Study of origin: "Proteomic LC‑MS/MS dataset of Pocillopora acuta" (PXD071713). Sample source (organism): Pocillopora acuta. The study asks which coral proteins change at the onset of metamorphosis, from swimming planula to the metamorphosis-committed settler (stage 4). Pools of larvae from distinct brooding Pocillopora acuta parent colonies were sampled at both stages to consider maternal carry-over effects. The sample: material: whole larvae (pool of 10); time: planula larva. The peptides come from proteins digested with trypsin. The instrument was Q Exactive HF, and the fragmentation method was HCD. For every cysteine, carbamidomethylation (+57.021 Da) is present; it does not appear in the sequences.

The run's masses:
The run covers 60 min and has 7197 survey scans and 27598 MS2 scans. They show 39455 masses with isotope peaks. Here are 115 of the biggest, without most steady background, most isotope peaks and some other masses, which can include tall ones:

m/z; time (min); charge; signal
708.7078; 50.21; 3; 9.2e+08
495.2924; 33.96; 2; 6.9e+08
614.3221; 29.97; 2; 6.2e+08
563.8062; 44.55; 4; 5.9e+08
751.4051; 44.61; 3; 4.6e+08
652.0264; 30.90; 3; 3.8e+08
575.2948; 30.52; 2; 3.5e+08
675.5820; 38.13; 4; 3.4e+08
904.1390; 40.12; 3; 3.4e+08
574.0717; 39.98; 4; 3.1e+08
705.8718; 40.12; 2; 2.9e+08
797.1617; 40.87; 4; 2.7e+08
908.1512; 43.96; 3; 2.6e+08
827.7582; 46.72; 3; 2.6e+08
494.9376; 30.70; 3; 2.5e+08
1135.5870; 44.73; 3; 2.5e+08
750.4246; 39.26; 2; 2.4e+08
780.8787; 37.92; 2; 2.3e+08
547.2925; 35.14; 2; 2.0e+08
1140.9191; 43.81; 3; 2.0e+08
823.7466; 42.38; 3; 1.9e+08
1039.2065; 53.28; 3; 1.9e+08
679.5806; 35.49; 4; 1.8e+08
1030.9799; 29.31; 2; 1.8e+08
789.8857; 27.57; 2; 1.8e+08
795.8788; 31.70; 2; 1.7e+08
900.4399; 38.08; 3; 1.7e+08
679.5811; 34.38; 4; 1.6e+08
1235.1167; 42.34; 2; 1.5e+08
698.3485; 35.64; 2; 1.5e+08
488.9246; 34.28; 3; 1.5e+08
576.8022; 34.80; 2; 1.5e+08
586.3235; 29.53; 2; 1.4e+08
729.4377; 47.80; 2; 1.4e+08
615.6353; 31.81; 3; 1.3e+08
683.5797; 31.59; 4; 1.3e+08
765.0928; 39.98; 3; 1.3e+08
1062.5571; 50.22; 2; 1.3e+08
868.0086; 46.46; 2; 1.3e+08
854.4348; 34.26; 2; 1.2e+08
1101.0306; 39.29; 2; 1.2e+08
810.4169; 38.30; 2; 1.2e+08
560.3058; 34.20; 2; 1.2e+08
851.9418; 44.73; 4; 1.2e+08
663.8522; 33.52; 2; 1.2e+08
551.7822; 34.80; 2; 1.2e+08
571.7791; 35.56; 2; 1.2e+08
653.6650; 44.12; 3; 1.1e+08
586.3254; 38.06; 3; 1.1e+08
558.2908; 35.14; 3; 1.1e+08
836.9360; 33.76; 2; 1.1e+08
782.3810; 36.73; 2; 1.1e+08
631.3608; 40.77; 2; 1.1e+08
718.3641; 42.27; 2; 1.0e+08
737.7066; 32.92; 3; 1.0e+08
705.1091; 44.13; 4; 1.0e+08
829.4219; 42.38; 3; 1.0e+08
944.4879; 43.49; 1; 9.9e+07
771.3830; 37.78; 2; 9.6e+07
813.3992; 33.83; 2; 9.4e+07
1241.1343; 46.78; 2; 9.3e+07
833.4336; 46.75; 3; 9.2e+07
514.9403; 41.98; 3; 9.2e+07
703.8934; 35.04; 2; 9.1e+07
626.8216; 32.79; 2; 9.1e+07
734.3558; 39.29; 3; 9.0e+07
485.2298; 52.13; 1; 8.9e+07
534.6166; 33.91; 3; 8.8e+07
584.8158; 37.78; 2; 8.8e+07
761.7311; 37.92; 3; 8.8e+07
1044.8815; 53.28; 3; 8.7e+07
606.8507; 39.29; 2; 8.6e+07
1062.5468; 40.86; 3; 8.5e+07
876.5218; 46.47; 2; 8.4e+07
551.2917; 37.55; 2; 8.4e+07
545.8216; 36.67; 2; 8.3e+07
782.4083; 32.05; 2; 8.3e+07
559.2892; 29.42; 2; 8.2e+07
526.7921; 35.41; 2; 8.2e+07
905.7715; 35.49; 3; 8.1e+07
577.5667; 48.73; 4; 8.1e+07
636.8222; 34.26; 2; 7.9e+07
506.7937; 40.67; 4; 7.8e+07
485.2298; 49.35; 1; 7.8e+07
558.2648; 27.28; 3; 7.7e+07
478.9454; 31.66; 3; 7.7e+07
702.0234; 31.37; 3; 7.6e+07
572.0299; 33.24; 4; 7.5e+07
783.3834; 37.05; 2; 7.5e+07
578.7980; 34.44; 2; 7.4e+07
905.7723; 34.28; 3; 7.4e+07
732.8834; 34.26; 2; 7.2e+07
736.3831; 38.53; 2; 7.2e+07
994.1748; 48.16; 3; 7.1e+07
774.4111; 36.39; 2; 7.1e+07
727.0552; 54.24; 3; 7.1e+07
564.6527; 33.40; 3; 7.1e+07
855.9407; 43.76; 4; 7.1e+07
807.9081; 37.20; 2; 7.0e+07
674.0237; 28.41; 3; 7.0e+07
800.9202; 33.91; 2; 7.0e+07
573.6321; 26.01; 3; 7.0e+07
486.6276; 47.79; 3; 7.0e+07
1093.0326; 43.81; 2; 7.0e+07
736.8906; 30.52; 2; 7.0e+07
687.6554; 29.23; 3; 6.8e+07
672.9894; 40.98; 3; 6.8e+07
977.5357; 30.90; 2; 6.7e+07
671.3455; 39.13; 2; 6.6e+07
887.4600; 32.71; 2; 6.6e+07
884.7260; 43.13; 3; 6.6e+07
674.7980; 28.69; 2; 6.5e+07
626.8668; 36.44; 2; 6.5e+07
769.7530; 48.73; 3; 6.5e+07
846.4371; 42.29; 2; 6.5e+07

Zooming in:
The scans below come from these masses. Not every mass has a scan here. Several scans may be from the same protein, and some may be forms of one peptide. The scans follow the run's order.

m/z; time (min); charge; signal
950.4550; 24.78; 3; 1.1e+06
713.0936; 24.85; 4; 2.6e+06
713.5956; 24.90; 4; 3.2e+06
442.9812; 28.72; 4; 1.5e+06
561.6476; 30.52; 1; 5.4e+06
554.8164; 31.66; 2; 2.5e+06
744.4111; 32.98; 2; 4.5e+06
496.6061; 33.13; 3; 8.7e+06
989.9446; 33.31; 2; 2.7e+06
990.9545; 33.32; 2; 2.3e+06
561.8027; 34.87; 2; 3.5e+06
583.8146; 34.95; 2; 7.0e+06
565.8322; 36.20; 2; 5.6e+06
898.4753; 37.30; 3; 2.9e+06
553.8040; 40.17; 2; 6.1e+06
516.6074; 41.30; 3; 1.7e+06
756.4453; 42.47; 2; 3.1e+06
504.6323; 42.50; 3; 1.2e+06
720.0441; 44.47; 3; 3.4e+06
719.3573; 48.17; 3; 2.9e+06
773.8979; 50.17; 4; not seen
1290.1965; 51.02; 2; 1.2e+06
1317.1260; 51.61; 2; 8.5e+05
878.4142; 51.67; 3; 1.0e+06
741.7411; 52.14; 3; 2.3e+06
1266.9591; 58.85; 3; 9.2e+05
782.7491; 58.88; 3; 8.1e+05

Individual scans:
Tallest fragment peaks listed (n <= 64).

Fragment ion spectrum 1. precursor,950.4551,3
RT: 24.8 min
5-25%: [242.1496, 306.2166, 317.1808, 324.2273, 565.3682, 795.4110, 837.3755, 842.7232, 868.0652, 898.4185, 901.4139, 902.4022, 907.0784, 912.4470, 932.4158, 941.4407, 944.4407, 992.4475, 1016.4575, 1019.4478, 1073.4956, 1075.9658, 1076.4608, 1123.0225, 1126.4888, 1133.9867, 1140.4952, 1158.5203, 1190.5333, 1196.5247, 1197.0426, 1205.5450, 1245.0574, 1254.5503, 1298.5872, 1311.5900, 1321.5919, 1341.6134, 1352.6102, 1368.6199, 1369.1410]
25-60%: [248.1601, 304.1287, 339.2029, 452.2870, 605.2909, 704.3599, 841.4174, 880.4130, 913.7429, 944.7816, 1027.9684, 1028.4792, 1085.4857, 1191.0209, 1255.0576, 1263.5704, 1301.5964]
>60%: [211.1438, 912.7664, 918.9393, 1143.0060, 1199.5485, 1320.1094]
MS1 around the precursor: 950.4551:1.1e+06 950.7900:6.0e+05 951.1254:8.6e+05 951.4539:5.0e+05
Suggested sequence: LPLQIDDASRPETDEEQAHVNQDTK (0.99)
Source protein: Aspartate--tRNA ligase, cytoplasmic (PMEA_00012605, A0AAU9WUU1, Pocillopora meandrina)
Fragment ions: 248.1601 y2, 605.2909 y5, 704.3599 y6, 841.4174 y7, 912.4470 y8, 1298.5872 y11, 992.4475 y17^2+, 1027.9684 y18^2+, 1085.4857 y19^2+, 1143.0060 y20^2+, 1199.5485 y21^2+, 1263.5704 y22^2+, 1320.1094 y23^2+, 880.4130 y23^3+, 1368.6199 y24^2+, 211.1438 b2, 324.2273 b3, 452.2870 b4, 565.3682 b5, 795.4110 b7, 1073.4956 b19^2+, 1123.0225 b20^2+, 1301.5964 b23^2+, 1019.4478 y18-NH3^2+, 1076.4608 y19-H2O^2+, 1133.9867 y20-H2O^2+, 1190.5333 y21-H2O^2+, 1191.0209 y21-NH3^2+, 1254.5503 y22-H2O^2+, 1255.0576 y22-NH3^2+, 1311.5900 y23-NH3^2+, 306.2166 b3-H2O, 944.4407 parent-H2O^3+, 944.7816 parent-NH3^3+, 242.1496 int. LQ, 339.2029 int. PLQ, 1028.4792 y18^2+ isotope

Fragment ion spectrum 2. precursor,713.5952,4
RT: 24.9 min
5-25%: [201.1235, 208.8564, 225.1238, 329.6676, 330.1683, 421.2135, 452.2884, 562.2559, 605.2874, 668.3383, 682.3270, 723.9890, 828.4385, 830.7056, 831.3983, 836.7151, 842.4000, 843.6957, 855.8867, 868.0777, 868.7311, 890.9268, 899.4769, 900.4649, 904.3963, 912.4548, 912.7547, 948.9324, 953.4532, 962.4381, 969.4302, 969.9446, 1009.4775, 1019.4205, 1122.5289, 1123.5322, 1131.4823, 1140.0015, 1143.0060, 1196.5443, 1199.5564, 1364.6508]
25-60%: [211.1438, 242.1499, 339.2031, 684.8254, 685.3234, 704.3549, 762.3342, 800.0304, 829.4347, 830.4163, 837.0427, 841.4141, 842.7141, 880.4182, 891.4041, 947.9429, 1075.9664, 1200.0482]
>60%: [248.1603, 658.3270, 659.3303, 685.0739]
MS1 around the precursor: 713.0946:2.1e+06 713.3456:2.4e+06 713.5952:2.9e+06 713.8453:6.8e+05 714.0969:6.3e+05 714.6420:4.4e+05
Suggested sequence: LPLQIDDASRPETDEEQAHVNQDTK via the M+2 peak (0.98)
Source protein: Aspartate--tRNA ligase, cytoplasmic (PMEA_00012605, A0AAU9WUU1, Pocillopora meandrina)
Fragment ions: 248.1603 y2, 605.2874 y5, 704.3549 y6, 841.4141 y7, 421.2135 y7^2+, 912.4548 y8, 948.9324 y16^2+, 723.9890 y19^3+, 1143.0060 y20^2+, 762.3342 y20^3+, 1199.5564 y21^2+, 800.0304 y21^3+, 842.7141 y22^3+, 880.4182 y23^3+, 912.7547 y24^3+, 684.8254 y24^4+, 211.1438 b2, 452.2884 b4, 668.3383 b12^2+, 868.0777 b23^3+, 659.3303 b12-H2O^2+, 339.2031 int. PLQ, 685.0739 y24^4+ isotope, 685.3234 y24^4+ 2nd isotope, 1200.0482 y21^2+ isotope

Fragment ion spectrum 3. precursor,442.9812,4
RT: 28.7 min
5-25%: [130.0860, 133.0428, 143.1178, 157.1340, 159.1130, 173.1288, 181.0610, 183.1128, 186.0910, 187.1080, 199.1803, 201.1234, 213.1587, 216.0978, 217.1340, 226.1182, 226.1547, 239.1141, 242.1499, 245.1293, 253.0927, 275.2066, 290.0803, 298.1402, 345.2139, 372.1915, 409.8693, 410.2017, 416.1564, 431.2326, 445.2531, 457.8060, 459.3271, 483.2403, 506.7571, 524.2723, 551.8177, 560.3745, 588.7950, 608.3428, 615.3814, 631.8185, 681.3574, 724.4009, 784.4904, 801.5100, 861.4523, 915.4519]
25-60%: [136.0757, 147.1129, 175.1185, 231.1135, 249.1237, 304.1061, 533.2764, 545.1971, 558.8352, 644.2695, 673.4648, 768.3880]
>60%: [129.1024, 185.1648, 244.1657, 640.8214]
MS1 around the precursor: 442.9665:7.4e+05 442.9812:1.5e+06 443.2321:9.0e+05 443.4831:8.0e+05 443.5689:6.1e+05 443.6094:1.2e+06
Suggested sequence: EFLVSQGFHEIHTPK (0.99)
Source protein: Aspartate--tRNA ligase, cytoplasmic (PMEA_00012605, A0AAU9WUU1, Pocillopora meandrina)
Fragment ions: 147.1129 y1, 244.1657 y2, 345.2139 y3, 724.4009 y6, 861.4523 y7, 431.2326 y7^2+, 533.2764 y9^2+, 640.8214 y11^2+, 129.1024 y1-H2O, 130.0860 y1-NH3, 226.1547 y2-H2O, 524.2723 y9-H2O^2+, 588.7950 y10-NH3^2+, 631.8185 y11-H2O^2+, 681.3574 y12-H2O^2+, 372.1915 b3-H2O, 249.1237 a2

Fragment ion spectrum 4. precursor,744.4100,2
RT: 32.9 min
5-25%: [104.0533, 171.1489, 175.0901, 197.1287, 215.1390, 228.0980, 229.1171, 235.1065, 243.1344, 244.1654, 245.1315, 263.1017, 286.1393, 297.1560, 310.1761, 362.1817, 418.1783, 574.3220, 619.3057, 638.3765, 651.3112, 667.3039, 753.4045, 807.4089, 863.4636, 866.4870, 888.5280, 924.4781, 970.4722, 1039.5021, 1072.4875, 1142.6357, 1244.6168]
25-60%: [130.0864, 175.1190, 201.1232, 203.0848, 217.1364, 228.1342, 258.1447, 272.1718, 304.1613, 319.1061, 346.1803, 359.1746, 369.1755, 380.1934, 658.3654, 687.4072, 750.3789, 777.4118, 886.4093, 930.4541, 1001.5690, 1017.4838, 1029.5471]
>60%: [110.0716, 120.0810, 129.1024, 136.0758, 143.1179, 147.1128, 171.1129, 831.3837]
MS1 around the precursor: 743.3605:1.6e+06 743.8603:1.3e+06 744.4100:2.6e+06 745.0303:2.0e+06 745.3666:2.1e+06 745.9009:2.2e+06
Suggested sequence: VVM(+15.99)LYLDIHNVR (0.90)
Source protein: Aspartate--tRNA ligase, cytoplasmic (PMEA_00012605, A0AAU9WUU1, Pocillopora meandrina)
Fragment ions: 175.1190 y1, 638.3765 y5, 753.4045 y6, 866.4870 y7, 1029.5471 y8, 1142.6357 y9, 346.1803 b3, 171.1489 a2, 104.0533 immonium M, 110.0716 immonium H, 136.0758 immonium Y

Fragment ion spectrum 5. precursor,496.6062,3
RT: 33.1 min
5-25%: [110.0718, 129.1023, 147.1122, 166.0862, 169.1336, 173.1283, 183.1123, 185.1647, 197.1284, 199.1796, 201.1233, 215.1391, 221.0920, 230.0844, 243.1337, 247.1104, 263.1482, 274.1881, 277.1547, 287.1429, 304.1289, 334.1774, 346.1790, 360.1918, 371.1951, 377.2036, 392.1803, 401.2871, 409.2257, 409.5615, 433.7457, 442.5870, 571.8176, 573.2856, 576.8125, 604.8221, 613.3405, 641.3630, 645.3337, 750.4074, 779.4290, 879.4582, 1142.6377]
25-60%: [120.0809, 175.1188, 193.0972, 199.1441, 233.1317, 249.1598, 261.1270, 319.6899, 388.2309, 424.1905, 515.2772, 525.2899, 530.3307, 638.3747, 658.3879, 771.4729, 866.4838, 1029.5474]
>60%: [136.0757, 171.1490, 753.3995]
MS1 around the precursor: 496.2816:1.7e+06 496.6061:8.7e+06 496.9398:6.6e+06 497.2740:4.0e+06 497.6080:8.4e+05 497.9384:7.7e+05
The same neutral mass as scan 4, at another charge and at about the same time. Shared peaks include scan 4's b3, y1, y5, y6, y7, y8 and y9.
Suggested sequence: VVM(+15.99)LYLDIHNVR (0.99)
Source protein: Aspartate--tRNA ligase, cytoplasmic (PMEA_00012605, A0AAU9WUU1, Pocillopora meandrina)
Fragment ions: 175.1188 y1, 274.1881 y2, 388.2309 y3, 525.2899 y4, 263.1482 y4^2+, 638.3747 y5, 319.6899 y5^2+, 753.3995 y6, 377.2036 y6^2+, 866.4838 y7, 433.7457 y7^2+, 1029.5474 y8, 515.2772 y8^2+, 1142.6377 y9, 571.8176 y9^2+, 645.3337 y10^2+, 199.1441 b2, 346.1790 b3, 613.3405 y10-CH4SO^2+, 171.1490 a2, 233.1317 int. M(+15.99)L-CO, 247.1104 int. VM(+15.99), 249.1598 int. LY-CO, 261.1270 int. M(+15.99)L, 277.1547 int. LY, 392.1803 int. YLD, 424.1905 int. M(+15.99)LY, 110.0718 immonium H, 136.0757 immonium Y

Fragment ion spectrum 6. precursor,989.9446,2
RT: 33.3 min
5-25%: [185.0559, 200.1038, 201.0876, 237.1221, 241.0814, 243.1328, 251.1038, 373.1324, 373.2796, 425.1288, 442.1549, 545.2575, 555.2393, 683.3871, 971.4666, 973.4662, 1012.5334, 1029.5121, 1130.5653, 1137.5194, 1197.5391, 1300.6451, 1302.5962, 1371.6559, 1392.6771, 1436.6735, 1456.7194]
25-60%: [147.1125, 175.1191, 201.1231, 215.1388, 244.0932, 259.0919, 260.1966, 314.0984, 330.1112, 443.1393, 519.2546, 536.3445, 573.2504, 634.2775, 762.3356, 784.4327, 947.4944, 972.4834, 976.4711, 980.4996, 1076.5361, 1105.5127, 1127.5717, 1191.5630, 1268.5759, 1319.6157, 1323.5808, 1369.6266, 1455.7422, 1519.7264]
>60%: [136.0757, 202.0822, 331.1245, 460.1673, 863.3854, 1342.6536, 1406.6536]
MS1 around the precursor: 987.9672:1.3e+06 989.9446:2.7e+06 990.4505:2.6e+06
Suggested sequence: SNEELSQDEYTM(+15.99)YILK (0.90)
Source protein: Uncharacterized protein (pdam_00012807, A0A3M6T845, Pocillopora damicornis)
Fragment ions: 147.1125 y1, 260.1966 y2, 373.2796 y3, 536.3445 y4, 683.3871 y5, 784.4327 y6, 947.4944 y7, 1076.5361 y8, 1191.5630 y9, 1319.6157 y10, 1406.6536 y11, 1519.7264 y12, 202.0822 b2, 331.1245 b3, 460.1673 b4, 573.2504 b5, 1012.5334 y8-CH4SO, 1302.5962 y10-NH3, 1342.6536 y11-CH4SO, 1455.7422 y12-CH4SO, 185.0559 b2-NH3, 314.0984 b3-NH3, 442.1549 b4-H2O, 443.1393 b4-NH3, 555.2393 b5-H2O, 545.2575 a5, 201.1231 int. LS, 215.1388 int. EL-CO, 241.0814 int. EE-H2O, 243.1328 int. EL, 244.0932 int. NE, 259.0919 int. EE, 373.1324 int. NEE, 136.0757 immonium Y

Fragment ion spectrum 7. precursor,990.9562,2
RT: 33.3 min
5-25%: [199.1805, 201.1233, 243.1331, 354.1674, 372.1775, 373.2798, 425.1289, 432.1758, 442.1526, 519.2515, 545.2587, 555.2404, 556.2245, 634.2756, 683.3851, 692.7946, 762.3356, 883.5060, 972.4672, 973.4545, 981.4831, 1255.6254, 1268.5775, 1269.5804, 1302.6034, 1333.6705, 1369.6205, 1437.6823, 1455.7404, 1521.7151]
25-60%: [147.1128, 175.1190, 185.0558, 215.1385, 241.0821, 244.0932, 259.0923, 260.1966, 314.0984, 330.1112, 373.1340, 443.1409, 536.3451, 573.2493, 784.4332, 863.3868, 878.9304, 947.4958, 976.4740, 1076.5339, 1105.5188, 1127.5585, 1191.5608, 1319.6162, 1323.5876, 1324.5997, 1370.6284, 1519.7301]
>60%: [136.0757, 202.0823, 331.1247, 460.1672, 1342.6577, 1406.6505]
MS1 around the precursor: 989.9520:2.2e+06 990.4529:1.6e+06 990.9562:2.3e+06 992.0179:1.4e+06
Suggested sequence: SNEELSQDEYTM(+15.99)YILK via the M+2 peak (0.99)
Source protein: Uncharacterized protein (pdam_00012807, A0A3M6T845, Pocillopora damicornis)
Fragment ions: 147.1128 y1, 260.1966 y2, 373.2798 y3, 536.3451 y4, 683.3851 y5, 784.4332 y6, 947.4958 y7, 1076.5339 y8, 1191.5608 y9, 1319.6162 y10, 1406.6505 y11, 1519.7301 y12, 202.0823 b2, 331.1247 b3, 460.1672 b4, 573.2493 b5, 1127.5585 y9-CH4SO, 1255.6254 y10-CH4SO, 1302.6034 y10-NH3, 1342.6577 y11-CH4SO, 1455.7404 y12-CH4SO, 185.0558 b2-NH3, 314.0984 b3-NH3, 442.1526 b4-H2O, 443.1409 b4-NH3, 555.2404 b5-H2O, 556.2245 b5-NH3, 432.1758 a4, 545.2587 a5, 201.1233 int. LS, 215.1385 int. EL-CO, 241.0821 int. EE-H2O, 243.1331 int. EL, 244.0932 int. NE, 259.0923 int. EE, 354.1674 int. EEL-H2O, 372.1775 int. EEL, 373.1340 int. NEE, 136.0757 immonium Y

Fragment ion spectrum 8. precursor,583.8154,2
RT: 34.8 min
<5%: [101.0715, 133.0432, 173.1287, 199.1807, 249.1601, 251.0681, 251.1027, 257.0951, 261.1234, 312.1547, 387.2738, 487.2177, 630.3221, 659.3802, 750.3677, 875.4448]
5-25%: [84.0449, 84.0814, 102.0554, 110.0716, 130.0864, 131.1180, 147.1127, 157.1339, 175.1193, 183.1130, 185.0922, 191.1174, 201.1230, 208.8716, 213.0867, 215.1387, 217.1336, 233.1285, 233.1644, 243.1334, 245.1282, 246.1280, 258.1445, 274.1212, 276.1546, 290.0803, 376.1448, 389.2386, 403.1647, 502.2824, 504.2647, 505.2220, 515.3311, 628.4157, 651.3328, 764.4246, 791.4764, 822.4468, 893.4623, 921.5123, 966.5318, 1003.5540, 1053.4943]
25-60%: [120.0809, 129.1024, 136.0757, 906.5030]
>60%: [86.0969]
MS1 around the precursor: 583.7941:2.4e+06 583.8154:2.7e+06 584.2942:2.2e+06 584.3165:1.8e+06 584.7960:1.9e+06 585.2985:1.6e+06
Suggested sequence: YPDYLQIVR (0.99)
Source protein: Uncharacterized protein (pdam_00012807, A0A3M6T845, Pocillopora damicornis)
Fragment ions: 175.1193 y1, 387.2738 y3, 515.3311 y4, 628.4157 y5, 791.4764 y6, 906.5030 y7, 1003.5540 y8, 502.2824 y8^2+, 261.1234 b2, 233.1285 a2, 84.0449 immonium Q-NH3, 86.0969 immonium L/I, 101.0715 immonium Q, 136.0757 immonium Y

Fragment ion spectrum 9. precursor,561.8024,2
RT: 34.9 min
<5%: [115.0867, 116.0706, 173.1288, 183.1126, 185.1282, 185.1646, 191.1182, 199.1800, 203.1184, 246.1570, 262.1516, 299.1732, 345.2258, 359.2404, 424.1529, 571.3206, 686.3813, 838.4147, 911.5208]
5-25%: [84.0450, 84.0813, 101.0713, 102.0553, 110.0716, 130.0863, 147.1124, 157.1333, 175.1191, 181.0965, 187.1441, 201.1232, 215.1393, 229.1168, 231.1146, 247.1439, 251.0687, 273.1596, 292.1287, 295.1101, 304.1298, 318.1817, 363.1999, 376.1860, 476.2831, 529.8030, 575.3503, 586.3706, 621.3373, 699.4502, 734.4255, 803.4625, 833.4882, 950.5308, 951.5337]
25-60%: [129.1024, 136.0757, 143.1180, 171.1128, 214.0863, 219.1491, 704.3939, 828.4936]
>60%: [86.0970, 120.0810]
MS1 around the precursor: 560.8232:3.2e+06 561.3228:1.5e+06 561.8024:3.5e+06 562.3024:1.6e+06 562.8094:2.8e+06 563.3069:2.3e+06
Suggested sequence: FM(+15.99)ELNLLAR (0.99)
Source protein: Prefoldin subunit 3 (pdam_00007334, A0A3M6V1L1, Pocillopora damicornis)
Fragment ions: 175.1191 y1, 246.1570 y2, 359.2404 y3, 586.3706 y5, 699.4502 y6, 828.4936 y7, 295.1101 b2, 424.1529 b3, 231.1146 b2-CH4SO, 529.8030 parent-CH4SO^2+, 84.0450 immonium E-H2O, 86.0970 immonium L/I, 102.0553 immonium E, 120.0810 immonium F
Likely also present: AVFVEVLTSR/2 at m/z 560.82, with 171.1128 b2, 262.1516 y2, 318.1817 b3, 363.1999 y3, 476.2831 y4, 575.3503 y5, 704.3939 y6, 803.4625 y7, 950.5308 y8

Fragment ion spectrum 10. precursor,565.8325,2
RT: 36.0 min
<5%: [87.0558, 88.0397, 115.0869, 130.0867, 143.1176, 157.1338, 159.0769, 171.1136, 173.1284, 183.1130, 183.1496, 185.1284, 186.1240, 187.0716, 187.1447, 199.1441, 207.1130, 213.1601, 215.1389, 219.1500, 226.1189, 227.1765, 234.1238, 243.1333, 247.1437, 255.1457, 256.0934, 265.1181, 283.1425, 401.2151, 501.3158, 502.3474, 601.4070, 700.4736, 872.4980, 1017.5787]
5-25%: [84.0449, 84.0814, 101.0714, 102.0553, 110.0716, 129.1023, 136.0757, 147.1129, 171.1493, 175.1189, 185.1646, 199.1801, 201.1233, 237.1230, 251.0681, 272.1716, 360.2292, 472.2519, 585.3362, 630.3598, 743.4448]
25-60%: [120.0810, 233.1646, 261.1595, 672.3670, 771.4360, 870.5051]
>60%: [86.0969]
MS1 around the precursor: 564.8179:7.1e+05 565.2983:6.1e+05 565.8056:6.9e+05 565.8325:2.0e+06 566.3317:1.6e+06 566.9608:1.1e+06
Suggested sequence: IFVVSLAEPR (0.99)
Source protein: Aspartate--tRNA ligase, cytoplasmic (PMEA_00012605, A0AAU9WUU1, Pocillopora meandrina)
Fragment ions: 175.1189 y1, 272.1716 y2, 401.2151 y3, 472.2519 y4, 585.3362 y5, 672.3670 y6, 771.4360 y7, 870.5051 y8, 1017.5787 y9, 261.1595 b2, 360.2292 b3, 255.1457 y2-NH3, 233.1646 a2, 157.1338 int. LA-CO, 171.1493 int. VV-CO, 173.1284 int. SL-CO, 183.1130 int. SL-H2O, 185.1284 int. LA, 199.1441 int. VV, 201.1233 int. SL, 219.1500 int. FV-CO, 247.1437 int. FV, 84.0449 immonium E-H2O, 86.0969 immonium L/I, 102.0553 immonium E, 120.0810 immonium F

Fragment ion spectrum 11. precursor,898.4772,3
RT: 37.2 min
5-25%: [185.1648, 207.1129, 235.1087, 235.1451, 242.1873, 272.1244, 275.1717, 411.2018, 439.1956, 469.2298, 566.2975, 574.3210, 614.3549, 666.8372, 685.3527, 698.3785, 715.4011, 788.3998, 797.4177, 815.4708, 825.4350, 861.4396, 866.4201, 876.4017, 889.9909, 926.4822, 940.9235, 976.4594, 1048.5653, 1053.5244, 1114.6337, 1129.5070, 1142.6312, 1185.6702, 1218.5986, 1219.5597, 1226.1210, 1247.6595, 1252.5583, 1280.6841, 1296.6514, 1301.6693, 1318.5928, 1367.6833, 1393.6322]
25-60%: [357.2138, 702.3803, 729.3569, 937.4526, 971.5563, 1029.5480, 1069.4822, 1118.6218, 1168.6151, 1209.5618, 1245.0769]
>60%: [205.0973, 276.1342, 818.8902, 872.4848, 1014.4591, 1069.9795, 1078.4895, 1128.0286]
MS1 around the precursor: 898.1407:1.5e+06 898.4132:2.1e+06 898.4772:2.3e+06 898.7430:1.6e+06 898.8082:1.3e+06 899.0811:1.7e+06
Suggested sequence: IKDPLEETKYDIEFVGIQGQEIK via the M+1 peak (0.99)
Source protein: Uncharacterized protein (pdam_00012807, A0A3M6T845, Pocillopora damicornis)
Fragment ions: 574.3210 y5, 702.3803 y6, 815.4708 y7, 872.4848 y8, 971.5563 y9, 1118.6218 y10, 1247.6595 y11, 1168.6151 y20^2+, 1226.1210 y21^2+, 242.1873 b2, 357.2138 b3, 825.4350 b7, 926.4822 b8, 666.8372 b11^2+, 861.4396 b14^2+, 685.3527 y6-NH3, 275.1717 b5-H2O^2+, 469.2298 int. PLEE, 698.3785 int. PLEETK

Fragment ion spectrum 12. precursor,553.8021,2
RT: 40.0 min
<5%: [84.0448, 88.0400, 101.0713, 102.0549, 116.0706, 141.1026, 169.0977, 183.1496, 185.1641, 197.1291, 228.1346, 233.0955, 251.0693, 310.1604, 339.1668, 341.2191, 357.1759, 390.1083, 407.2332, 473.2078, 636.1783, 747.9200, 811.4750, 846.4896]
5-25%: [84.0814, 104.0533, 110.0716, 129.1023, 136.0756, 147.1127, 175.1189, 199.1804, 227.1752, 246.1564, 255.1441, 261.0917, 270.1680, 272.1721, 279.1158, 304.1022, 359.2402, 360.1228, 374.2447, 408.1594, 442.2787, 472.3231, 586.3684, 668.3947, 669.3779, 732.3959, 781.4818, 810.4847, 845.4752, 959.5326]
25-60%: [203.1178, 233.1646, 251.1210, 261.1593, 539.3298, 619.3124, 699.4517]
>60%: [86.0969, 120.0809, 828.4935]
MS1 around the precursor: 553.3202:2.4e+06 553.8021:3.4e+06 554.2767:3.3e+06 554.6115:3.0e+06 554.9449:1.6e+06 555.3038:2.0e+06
Against scan 9, this peptide measures about 16.00 Da lighter. The peaks in common include that scan's y1, y2, y3, y5, y6 and y7. Moved by the same mass: that scan's b2 to 279.1158, b3 to 408.1594.
Suggested sequence: FMELNLLAR (0.90)
Source protein: Prefoldin subunit 3 (pdam_00007334, A0A3M6V1L1, Pocillopora damicornis)
Fragment ions: 175.1189 y1, 246.1564 y2, 359.2402 y3, 472.3231 y4, 586.3684 y5, 699.4517 y6, 828.4935 y7, 959.5326 y8, 279.1158 b2, 408.1594 b3, 810.4847 y7-H2O, 811.4750 y7-NH3, 251.1210 a2, 199.1804 int. LL-CO, 227.1752 int. LL, 228.1346 int. LN, 233.0955 int. ME-CO, 261.0917 int. ME, 339.1668 int. ELN-H2O, 341.2191 int. LNL, 357.1759 int. ELN, 84.0448 immonium E-H2O, 86.0969 immonium L/I, 102.0549 immonium E, 104.0533 immonium M, 120.0809 immonium F

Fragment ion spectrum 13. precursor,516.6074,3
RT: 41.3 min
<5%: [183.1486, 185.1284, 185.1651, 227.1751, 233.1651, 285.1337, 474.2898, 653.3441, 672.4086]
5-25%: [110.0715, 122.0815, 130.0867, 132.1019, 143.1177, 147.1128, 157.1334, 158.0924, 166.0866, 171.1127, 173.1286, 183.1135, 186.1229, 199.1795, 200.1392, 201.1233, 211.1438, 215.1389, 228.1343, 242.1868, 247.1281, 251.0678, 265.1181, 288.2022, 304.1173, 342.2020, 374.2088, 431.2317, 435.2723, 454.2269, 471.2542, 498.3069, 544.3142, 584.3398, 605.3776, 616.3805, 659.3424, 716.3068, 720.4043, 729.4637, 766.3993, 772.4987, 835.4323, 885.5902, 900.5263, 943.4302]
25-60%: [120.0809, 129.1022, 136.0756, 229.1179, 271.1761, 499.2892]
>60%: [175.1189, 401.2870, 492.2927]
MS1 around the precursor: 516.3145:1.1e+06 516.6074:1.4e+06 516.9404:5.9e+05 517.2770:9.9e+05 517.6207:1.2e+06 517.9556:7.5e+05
Suggested sequence: NLKDIEDDLGFLR (0.99)
Source protein: Prefoldin subunit 3 (pdam_00007334, A0A3M6V1L1, Pocillopora damicornis)
Fragment ions: 175.1189 y1, 288.2022 y2, 435.2723 y3, 492.2927 y4, 605.3776 y5, 720.4043 y6, 835.4323 y7, 228.1343 b2, 471.2542 b4, 584.3398 b5, 943.4302 b8, 158.0924 y1-NH3, 271.1761 y2-NH3, 454.2269 b4-NH3, 200.1392 a2, 120.0809 immonium F

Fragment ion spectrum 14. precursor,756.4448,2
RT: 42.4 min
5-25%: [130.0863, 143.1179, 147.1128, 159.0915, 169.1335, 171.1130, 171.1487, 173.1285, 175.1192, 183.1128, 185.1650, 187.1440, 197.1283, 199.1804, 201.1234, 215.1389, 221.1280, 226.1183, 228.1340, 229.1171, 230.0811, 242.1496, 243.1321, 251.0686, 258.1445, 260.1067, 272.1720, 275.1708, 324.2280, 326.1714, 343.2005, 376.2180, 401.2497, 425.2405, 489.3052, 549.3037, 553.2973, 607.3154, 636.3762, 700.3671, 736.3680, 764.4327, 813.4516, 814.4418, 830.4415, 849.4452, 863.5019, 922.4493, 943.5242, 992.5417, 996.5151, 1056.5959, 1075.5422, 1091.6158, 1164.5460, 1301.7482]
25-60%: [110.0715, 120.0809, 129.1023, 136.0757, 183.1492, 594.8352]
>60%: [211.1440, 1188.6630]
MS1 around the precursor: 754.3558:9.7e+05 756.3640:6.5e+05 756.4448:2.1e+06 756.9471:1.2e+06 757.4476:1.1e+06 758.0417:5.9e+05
Suggested sequence: IPIPVEVQFITQK (0.99)
Source protein: PKD/REJ-like domain-containing protein (pdam_00019225, A0A3M6T5J2, Pocillopora damicornis)
Fragment ions: 147.1128 y1, 275.1708 y2, 376.2180 y3, 489.3052 y4, 636.3762 y5, 764.4327 y6, 863.5019 y7, 992.5417 y8, 1091.6158 y9, 1188.6630 y10, 594.8352 y10^2+, 1301.7482 y11, 211.1440 b2, 324.2280 b3, 129.1023 y1-H2O, 130.0863 y1-NH3, 258.1445 y2-NH3, 183.1492 a2, 169.1335 int. PV-CO, 187.1440 int. IT-CO, 197.1283 int. PV, 201.1234 int. VE-CO, 215.1389 int. IT, 228.1340 int. VQ, 229.1171 int. VE, 326.1714 int. PVE, 343.2005 int. ITQ, 425.2405 int. PVEV, 553.2973 int. PVEVQ, 700.3671 int. PVEVQF, 120.0809 immonium F

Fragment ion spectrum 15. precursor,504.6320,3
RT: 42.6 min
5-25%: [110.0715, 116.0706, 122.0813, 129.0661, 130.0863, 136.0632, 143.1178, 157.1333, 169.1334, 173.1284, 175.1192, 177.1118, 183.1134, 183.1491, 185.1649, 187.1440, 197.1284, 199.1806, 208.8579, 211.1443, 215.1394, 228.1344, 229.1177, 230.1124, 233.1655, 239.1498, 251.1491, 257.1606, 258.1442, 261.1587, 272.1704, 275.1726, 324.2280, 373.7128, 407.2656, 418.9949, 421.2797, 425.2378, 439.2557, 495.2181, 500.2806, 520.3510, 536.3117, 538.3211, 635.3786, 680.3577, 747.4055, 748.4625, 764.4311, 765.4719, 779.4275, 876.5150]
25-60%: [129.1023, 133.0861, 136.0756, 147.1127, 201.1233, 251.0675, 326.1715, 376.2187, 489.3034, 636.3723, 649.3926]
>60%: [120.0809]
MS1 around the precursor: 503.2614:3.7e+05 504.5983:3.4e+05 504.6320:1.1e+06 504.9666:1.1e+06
The same neutral mass as scan 14, at another charge and at about the same time. Shared peaks include scan 14's b2, b3, y1, y2, y3, y4, y5 and y6.
Suggested sequence: IPIPVEVQFITQK (0.99)
Source protein: PKD/REJ-like domain-containing protein (pdam_00019225, A0A3M6T5J2, Pocillopora damicornis)
Fragment ions: 147.1127 y1, 275.1726 y2, 376.2187 y3, 489.3034 y4, 636.3723 y5, 764.4311 y6, 211.1443 b2, 324.2280 b3, 421.2797 b4, 520.3510 b5, 649.3926 b6, 748.4625 b7, 876.5150 b8, 129.1023 y1-H2O, 130.0863 y1-NH3, 257.1606 y2-H2O, 258.1442 y2-NH3, 747.4055 y6-NH3, 373.7128 y6-H2O^2+, 183.1491 a2, 169.1334 int. PV-CO, 187.1440 int. IT-CO, 197.1284 int. PV, 201.1233 int. VE-CO, 215.1394 int. IT, 228.1344 int. VQ, 229.1177 int. VE, 230.1124 int. TQ, 233.1655 int. FI-CO, 261.1587 int. FI, 326.1715 int. PVE, 407.2656 int. PIPV, 425.2378 int. PVEV, 439.2557 int. IPVE, 536.3117 int. PIPVE, 635.3786 int. PIPVEV, 120.0809 immonium F

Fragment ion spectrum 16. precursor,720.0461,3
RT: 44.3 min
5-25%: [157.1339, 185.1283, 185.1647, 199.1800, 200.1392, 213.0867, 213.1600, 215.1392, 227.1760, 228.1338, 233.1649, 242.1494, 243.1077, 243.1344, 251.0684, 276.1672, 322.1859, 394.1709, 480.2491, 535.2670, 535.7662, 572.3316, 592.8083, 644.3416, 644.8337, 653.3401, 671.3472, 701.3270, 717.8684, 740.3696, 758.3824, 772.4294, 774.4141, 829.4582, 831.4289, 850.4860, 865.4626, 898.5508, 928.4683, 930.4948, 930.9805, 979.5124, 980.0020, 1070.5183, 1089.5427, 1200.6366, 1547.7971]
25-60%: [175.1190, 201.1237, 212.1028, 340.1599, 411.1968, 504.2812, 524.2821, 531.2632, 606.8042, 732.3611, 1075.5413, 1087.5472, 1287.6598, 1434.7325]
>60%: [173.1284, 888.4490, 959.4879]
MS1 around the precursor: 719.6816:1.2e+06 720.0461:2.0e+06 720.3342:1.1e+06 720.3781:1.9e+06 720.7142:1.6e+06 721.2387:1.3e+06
Suggested sequence: TVPNQAIFSIQAGVCHLFR (0.99)
Source protein: Aspartate--tRNA ligase, cytoplasmic (PMEA_00012605, A0AAU9WUU1, Pocillopora meandrina)
Fragment ions: 175.1190 y1, 322.1859 y2, 572.3316 y4, 732.3611 y5, 831.4289 y6, 888.4490 y7, 959.4879 y8, 480.2491 y8^2+, 1087.5472 y9, 1200.6366 y10, 1287.6598 y11, 644.3416 y11^2+, 1434.7325 y12, 717.8684 y12^2+, 774.4141 y13^2+, 930.9805 y16^2+, 979.5124 y17^2+, 653.3401 y17^3+, 201.1237 b2, 1070.5183 y9-NH3, 535.7662 y9-NH3^2+, 173.1284 a2, 157.1339 int. AI-CO, 185.1283 int. AI, 212.1028 int. PN, 228.1338 int. AGV, 242.1494 int. IQ, 243.1077 int. NQ, 340.1599 int. PNQ, 411.1968 int. PNQA, 524.2821 int. PNQAI, 671.3472 int. PNQAIF

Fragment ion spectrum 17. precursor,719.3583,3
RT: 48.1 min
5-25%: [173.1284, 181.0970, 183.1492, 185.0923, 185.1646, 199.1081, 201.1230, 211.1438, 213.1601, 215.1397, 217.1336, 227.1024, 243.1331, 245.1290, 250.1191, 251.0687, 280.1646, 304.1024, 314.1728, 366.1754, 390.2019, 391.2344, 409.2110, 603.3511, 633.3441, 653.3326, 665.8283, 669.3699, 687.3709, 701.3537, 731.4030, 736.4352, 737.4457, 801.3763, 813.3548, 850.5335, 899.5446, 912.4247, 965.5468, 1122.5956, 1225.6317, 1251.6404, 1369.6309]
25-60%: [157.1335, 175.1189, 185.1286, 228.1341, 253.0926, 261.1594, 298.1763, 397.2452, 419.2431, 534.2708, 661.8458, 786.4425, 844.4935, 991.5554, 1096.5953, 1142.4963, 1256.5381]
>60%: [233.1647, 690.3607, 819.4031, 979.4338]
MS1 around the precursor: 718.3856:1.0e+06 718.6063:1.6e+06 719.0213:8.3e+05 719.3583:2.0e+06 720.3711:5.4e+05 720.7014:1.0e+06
Suggested sequence: FLEPSLVLNYCEGVDMLR via the M+1 peak (0.99)
Source protein: Aspartate--tRNA ligase, cytoplasmic (PMEA_00012605, A0AAU9WUU1, Pocillopora meandrina)
Fragment ions: 175.1189 y1, 419.2431 y3, 534.2708 y4, 633.3441 y5, 690.3607 y6, 819.4031 y7, 979.4338 y8, 1142.4963 y9, 1256.5381 y10, 1369.6309 y11, 261.1594 b2, 390.2019 b3, 687.3709 b6, 786.4425 b7, 233.1647 a2, 173.1284 int. SL-CO, 185.0923 int. PS, 185.1646 int. LV-CO, 199.1081 int. EP-CO, 201.1230 int. SL, 213.1601 int. LV, 215.1397 int. LE-CO, 227.1024 int. EP, 228.1341 int. LN, 243.1331 int. LE, 280.1646 int. PSL-H2O, 298.1763 int. PSL, 397.2452 int. PSLV

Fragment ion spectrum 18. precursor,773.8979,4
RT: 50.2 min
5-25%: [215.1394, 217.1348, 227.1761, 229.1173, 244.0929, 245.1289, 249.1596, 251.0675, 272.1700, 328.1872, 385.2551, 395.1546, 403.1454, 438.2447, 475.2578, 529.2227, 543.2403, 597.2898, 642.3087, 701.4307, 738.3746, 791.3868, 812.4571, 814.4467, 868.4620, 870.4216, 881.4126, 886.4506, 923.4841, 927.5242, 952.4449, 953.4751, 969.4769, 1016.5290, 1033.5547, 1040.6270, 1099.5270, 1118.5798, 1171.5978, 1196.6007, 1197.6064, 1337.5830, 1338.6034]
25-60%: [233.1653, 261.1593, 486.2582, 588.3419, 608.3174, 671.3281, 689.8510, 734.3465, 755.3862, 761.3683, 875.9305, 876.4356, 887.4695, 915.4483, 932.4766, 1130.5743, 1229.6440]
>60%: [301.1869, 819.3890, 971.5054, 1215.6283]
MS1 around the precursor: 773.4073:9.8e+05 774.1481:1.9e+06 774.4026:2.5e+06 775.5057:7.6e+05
Suggested sequence: FLVDIIGEENVLLGSDYPFPLGEHHPGK (0.99)
Source protein: 2-amino-3-carboxymuconate-6-semialdehyde decarboxylase (pdam_00024131, A0A3M6U632, Pocillopora damicornis)
Fragment ions: 301.1869 y3, 438.2447 y4, 761.3683 y7, 971.5054 y9, 486.2582 y9^2+, 1118.5798 y10, 1215.6283 y11, 608.3174 y11^2+, 689.8510 y12^2+, 819.3890 y15^2+, 875.9305 y16^2+, 932.4766 y17^2+, 261.1593 b2, 475.2578 b4, 588.3419 b5, 701.4307 b6, 1016.5290 b9, 1130.5743 b10, 1229.6440 b11, 1197.6064 y11-H2O, 233.1653 a2, 217.1348 int. PF-CO, 227.1761 int. II, 229.1173 int. DI, 244.0929 int. EN, 245.1289 int. PF, 328.1872 int. LVD, 671.3281 int. PLGEHH, 876.4356 y16^2+ isotope

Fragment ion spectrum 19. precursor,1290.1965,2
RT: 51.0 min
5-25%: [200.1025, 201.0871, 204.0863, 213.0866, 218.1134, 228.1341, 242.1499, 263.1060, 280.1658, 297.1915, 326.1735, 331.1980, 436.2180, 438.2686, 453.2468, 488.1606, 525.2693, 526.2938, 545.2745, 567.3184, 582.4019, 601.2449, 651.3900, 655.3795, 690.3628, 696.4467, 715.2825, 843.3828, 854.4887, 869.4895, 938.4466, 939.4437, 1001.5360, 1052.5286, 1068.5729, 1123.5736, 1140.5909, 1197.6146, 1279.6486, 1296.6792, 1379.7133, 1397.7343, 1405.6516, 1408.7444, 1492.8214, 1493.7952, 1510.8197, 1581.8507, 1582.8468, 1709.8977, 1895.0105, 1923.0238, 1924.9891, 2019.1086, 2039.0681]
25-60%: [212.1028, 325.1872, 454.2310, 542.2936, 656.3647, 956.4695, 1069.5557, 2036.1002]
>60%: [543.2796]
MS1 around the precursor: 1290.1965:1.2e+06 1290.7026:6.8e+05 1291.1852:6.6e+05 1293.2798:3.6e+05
Suggested sequence: not identified
Some peaks fit a peptide that may have been co-isolated: NDEELNKLLAGVTIAQGGVLPNIQA/2 at m/z 1289.20, with 218.1134 y2, 331.1980 y3, 488.1606 b4, 542.2936 y5, 601.2449 b5, 655.3795 y6, 843.3828 b7, 956.4695 b8, 1069.5557 b9, 1140.5909 b10, 1197.6146 b11, 1296.6792 b12, 1397.7343 b13, 1510.8197 b14, 1581.8507 b15, 1709.8977 b16, 1923.0238 b19, 2036.1002 b20

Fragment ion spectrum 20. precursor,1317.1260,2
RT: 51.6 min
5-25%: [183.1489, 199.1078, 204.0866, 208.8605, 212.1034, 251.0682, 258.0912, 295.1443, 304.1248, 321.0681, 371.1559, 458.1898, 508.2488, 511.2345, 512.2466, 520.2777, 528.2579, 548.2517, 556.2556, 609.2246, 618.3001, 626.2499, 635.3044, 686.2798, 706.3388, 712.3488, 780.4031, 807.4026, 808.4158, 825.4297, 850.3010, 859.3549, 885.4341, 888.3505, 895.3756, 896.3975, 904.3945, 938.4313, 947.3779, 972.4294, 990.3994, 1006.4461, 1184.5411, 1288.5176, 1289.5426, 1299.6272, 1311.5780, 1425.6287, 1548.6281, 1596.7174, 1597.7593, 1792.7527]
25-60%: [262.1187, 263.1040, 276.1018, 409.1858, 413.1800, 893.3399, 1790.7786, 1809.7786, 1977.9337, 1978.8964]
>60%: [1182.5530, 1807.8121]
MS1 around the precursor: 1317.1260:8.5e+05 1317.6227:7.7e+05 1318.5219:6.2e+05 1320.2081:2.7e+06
Suggested sequence: FNFFVGLPNGNNEPFMTADMEIK via the M+1 peak (0.90)
Source protein: Uncharacterized protein (pdam_00012807, A0A3M6T845, Pocillopora damicornis)
Fragment ions: 520.2777 y4, 635.3044 y5, 706.3388 y6, 807.4026 y7, 938.4313 y8, 1182.5530 y10, 1311.5780 y11, 1425.6287 y12, 1596.7174 y14, 1807.8121 y16, 904.3945 y16^2+, 1977.9337 y18, 262.1187 b2, 409.1858 b3, 556.2556 b4, 712.3488 b6, 825.4297 b7, 1790.7786 y16-NH3, 808.4158 b7-NH3, 528.2579 a4, 212.1034 int. PN, 295.1443 int. FF, 548.2517 int. PFMTA, 626.2499 int. PNGNNE

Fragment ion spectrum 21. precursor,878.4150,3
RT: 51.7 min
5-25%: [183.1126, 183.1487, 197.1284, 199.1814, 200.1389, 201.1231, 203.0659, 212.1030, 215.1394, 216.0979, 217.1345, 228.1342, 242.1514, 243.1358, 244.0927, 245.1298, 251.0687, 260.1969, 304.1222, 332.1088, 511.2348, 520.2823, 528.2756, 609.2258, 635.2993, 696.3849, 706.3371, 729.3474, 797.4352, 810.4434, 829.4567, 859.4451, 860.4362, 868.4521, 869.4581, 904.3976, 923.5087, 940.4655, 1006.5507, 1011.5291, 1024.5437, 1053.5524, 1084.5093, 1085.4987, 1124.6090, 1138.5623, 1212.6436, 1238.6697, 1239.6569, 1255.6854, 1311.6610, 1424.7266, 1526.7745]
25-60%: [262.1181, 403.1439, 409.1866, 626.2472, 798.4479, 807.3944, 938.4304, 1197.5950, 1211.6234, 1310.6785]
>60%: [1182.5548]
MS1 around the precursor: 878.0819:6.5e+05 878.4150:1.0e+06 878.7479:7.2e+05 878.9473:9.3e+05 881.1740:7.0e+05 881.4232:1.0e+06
Suggested sequence: FNFFVGLPNGNNEPFMTADMEIK via the M+1 peak (0.98)
Source protein: Uncharacterized protein (pdam_00012807, A0A3M6T845, Pocillopora damicornis)
Fragment ions: 260.1969 y2, 520.2823 y4, 635.2993 y5, 706.3371 y6, 807.3944 y7, 938.4304 y8, 1085.4987 y9, 1182.5548 y10, 904.3976 y16^2+, 262.1181 b2, 409.1866 b3, 626.2472 int. PNGNNE

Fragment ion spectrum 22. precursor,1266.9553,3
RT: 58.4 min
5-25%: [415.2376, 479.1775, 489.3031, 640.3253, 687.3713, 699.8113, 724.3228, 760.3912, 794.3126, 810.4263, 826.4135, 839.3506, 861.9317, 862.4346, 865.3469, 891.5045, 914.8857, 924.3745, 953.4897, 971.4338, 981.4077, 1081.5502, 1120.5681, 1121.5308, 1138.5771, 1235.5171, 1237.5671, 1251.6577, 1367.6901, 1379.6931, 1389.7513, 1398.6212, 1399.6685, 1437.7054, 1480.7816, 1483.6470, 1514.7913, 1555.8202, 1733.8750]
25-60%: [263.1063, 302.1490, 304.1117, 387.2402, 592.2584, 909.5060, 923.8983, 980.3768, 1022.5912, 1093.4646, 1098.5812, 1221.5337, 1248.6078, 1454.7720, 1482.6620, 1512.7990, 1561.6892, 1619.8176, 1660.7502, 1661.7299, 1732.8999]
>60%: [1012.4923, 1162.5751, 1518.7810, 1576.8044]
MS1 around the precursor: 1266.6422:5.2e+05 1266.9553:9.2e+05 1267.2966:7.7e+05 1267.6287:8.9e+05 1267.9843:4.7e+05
Suggested sequence: FFGHEDQFLNYYVYLGNIPFGIPLIDGGM(+15.99)NTTK via the M+2 peak (0.55)
Source protein: NADH dehydrogenase [ubiquinone] 1 alpha subcomplex subunit 9, mitochondrial (pdam_00014986, A0A3M6T5C8, Pocillopora damicornis), if the peptide is right
Fragment ions: 724.3228 y7, 839.3506 y8, 1162.5751 y11, 1576.8044 y15, 1398.6212 b11, 699.8113 b11^2+, 1561.6892 b12, 1660.7502 b13, 1098.5812 y11-CH4SO, 1512.7990 y15-CH4SO

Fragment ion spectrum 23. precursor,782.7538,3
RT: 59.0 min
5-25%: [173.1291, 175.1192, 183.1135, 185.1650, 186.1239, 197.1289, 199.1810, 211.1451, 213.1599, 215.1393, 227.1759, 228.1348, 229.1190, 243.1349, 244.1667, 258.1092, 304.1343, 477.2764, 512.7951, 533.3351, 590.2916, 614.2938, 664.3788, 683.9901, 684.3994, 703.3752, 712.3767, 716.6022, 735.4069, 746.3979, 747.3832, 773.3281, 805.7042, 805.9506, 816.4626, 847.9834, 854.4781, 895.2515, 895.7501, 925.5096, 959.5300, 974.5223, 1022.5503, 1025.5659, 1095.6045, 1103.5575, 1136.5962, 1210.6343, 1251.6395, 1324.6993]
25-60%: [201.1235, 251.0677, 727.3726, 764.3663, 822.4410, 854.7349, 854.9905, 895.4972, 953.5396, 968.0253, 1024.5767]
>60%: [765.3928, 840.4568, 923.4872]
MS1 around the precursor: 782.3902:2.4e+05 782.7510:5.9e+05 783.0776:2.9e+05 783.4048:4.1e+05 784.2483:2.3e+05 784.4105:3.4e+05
Suggested sequence: NLRDDLLLAADNVTSAMSSLVK (0.90)
Source protein: Uncharacterized protein (pdam_00011905, A0A3M6V0N8, Pocillopora damicornis)
Fragment ions: 533.3351 y5, 664.3788 y6, 735.4069 y7, 822.4410 y8, 923.4872 y9, 1022.5503 y10, 1136.5962 y11, 1251.6395 y12, 228.1348 b2, 614.2938 b5, 727.3726 b6, 840.4568 b7, 953.5396 b8, 477.2764 b8^2+, 1024.5767 b9, 512.7951 b9^2+, 1095.6045 b10, 1210.6343 b11, 1324.6993 b12, 712.3767 b13^2+, 215.1393 y4-NH3^2+, 703.3752 b13-H2O^2+, 173.1291 int. VT-CO, 183.1135 int. VT-H2O, 185.1650 int. LV-CO, 199.1810 int. LL-CO, 201.1235 int. VT, 213.1599 int. LV, 227.1759 int. LL, 229.1190 int. DL, 258.1092 int. AAD

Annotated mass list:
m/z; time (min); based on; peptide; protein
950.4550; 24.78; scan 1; LPLQIDDASRPETDEEQAHVNQDTK; Aspartate--tRNA ligase, cytoplasmic (A0AAU9WUU1)
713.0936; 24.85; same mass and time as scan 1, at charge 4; LPLQIDDASRPETDEEQAHVNQDTK; Aspartate--tRNA ligase, cytoplasmic (A0AAU9WUU1)
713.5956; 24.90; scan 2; LPLQIDDASRPETDEEQAHVNQDTK via the M+2 peak; Aspartate--tRNA ligase, cytoplasmic (A0AAU9WUU1)
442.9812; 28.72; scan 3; EFLVSQGFHEIHTPK; Aspartate--tRNA ligase, cytoplasmic (A0AAU9WUU1)
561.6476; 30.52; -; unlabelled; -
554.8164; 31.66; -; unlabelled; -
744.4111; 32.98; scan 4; VVM(+15.99)LYLDIHNVR; Aspartate--tRNA ligase, cytoplasmic (A0AAU9WUU1)
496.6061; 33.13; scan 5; VVM(+15.99)LYLDIHNVR; Aspartate--tRNA ligase, cytoplasmic (A0AAU9WUU1)
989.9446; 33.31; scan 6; SNEELSQDEYTM(+15.99)YILK; Uncharacterized protein (A0A3M6T845)
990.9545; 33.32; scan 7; SNEELSQDEYTM(+15.99)YILK via the M+2 peak; Uncharacterized protein (A0A3M6T845)
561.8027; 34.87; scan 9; FM(+15.99)ELNLLAR; Prefoldin subunit 3 (A0A3M6V1L1)
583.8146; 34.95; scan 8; YPDYLQIVR; Uncharacterized protein (A0A3M6T845)
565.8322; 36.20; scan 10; IFVVSLAEPR; Aspartate--tRNA ligase, cytoplasmic (A0AAU9WUU1)
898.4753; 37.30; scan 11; IKDPLEETKYDIEFVGIQGQEIK via the M+1 peak; Uncharacterized protein (A0A3M6T845)
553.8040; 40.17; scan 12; FMELNLLAR; Prefoldin subunit 3 (A0A3M6V1L1)
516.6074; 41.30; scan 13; NLKDIEDDLGFLR; Prefoldin subunit 3 (A0A3M6V1L1)
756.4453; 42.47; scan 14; IPIPVEVQFITQK; PKD/REJ-like domain-containing protein (A0A3M6T5J2)
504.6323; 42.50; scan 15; IPIPVEVQFITQK; PKD/REJ-like domain-containing protein (A0A3M6T5J2)
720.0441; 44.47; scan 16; TVPNQAIFSIQAGVCHLFR; Aspartate--tRNA ligase, cytoplasmic (A0AAU9WUU1)
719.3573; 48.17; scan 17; FLEPSLVLNYCEGVDMLR via the M+1 peak; Aspartate--tRNA ligase, cytoplasmic (A0AAU9WUU1)
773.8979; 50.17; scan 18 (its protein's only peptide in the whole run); FLVDIIGEENVLLGSDYPFPLGEHHPGK; 2-amino-3-carboxymuconate-6-semialdehyde decarboxylase (A0A3M6U632) (rests on one peptide)
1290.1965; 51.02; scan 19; unlabelled; -
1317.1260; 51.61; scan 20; FNFFVGLPNGNNEPFMTADMEIK via the M+1 peak; Uncharacterized protein (A0A3M6T845)
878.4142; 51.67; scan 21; FNFFVGLPNGNNEPFMTADMEIK via the M+1 peak; Uncharacterized protein (A0A3M6T845)
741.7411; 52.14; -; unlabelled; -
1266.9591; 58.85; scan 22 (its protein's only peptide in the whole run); FFGHEDQFLNYYVYLGNIPFGIPLIDGGM(+15.99)NTTK via the M+2 peak (uncertain); NADH dehydrogenase [ubiquinone] 1 alpha subcomplex subunit 9, mitochondrial (A0A3M6T5C8), if the peptide is right (rests on one peptide)
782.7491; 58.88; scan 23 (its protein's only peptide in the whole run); NLRDDLLLAADNVTSAMSSLVK; Uncharacterized protein (A0A3M6V0N8) (rests on one peptide)

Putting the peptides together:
- Scans 1, 2, 3, 4, 5, 10, 16 and 17: 6 peptides of Aspartate--tRNA ligase, cytoplasmic (PMEA_00012605, A0AAU9WUU1, Pocillopora meandrina). These scans cover residues 447-481, 491-524, 641-658 and 778-789 of its 803 residues.
- Scans 6, 7, 8, 11, 20 and 21: 4 peptides of Uncharacterized protein (pdam_00012807, A0A3M6T845, Pocillopora damicornis). These scans cover residues 178-193, 408-430, 469-477 and 519-541 of its 985 residues.
- Scans 9, 12 and 13: 2 peptides of Prefoldin subunit 3 (pdam_00007334, A0A3M6V1L1, Pocillopora damicornis). These scans cover residues 65-73 and 157-169 of its 199 residues.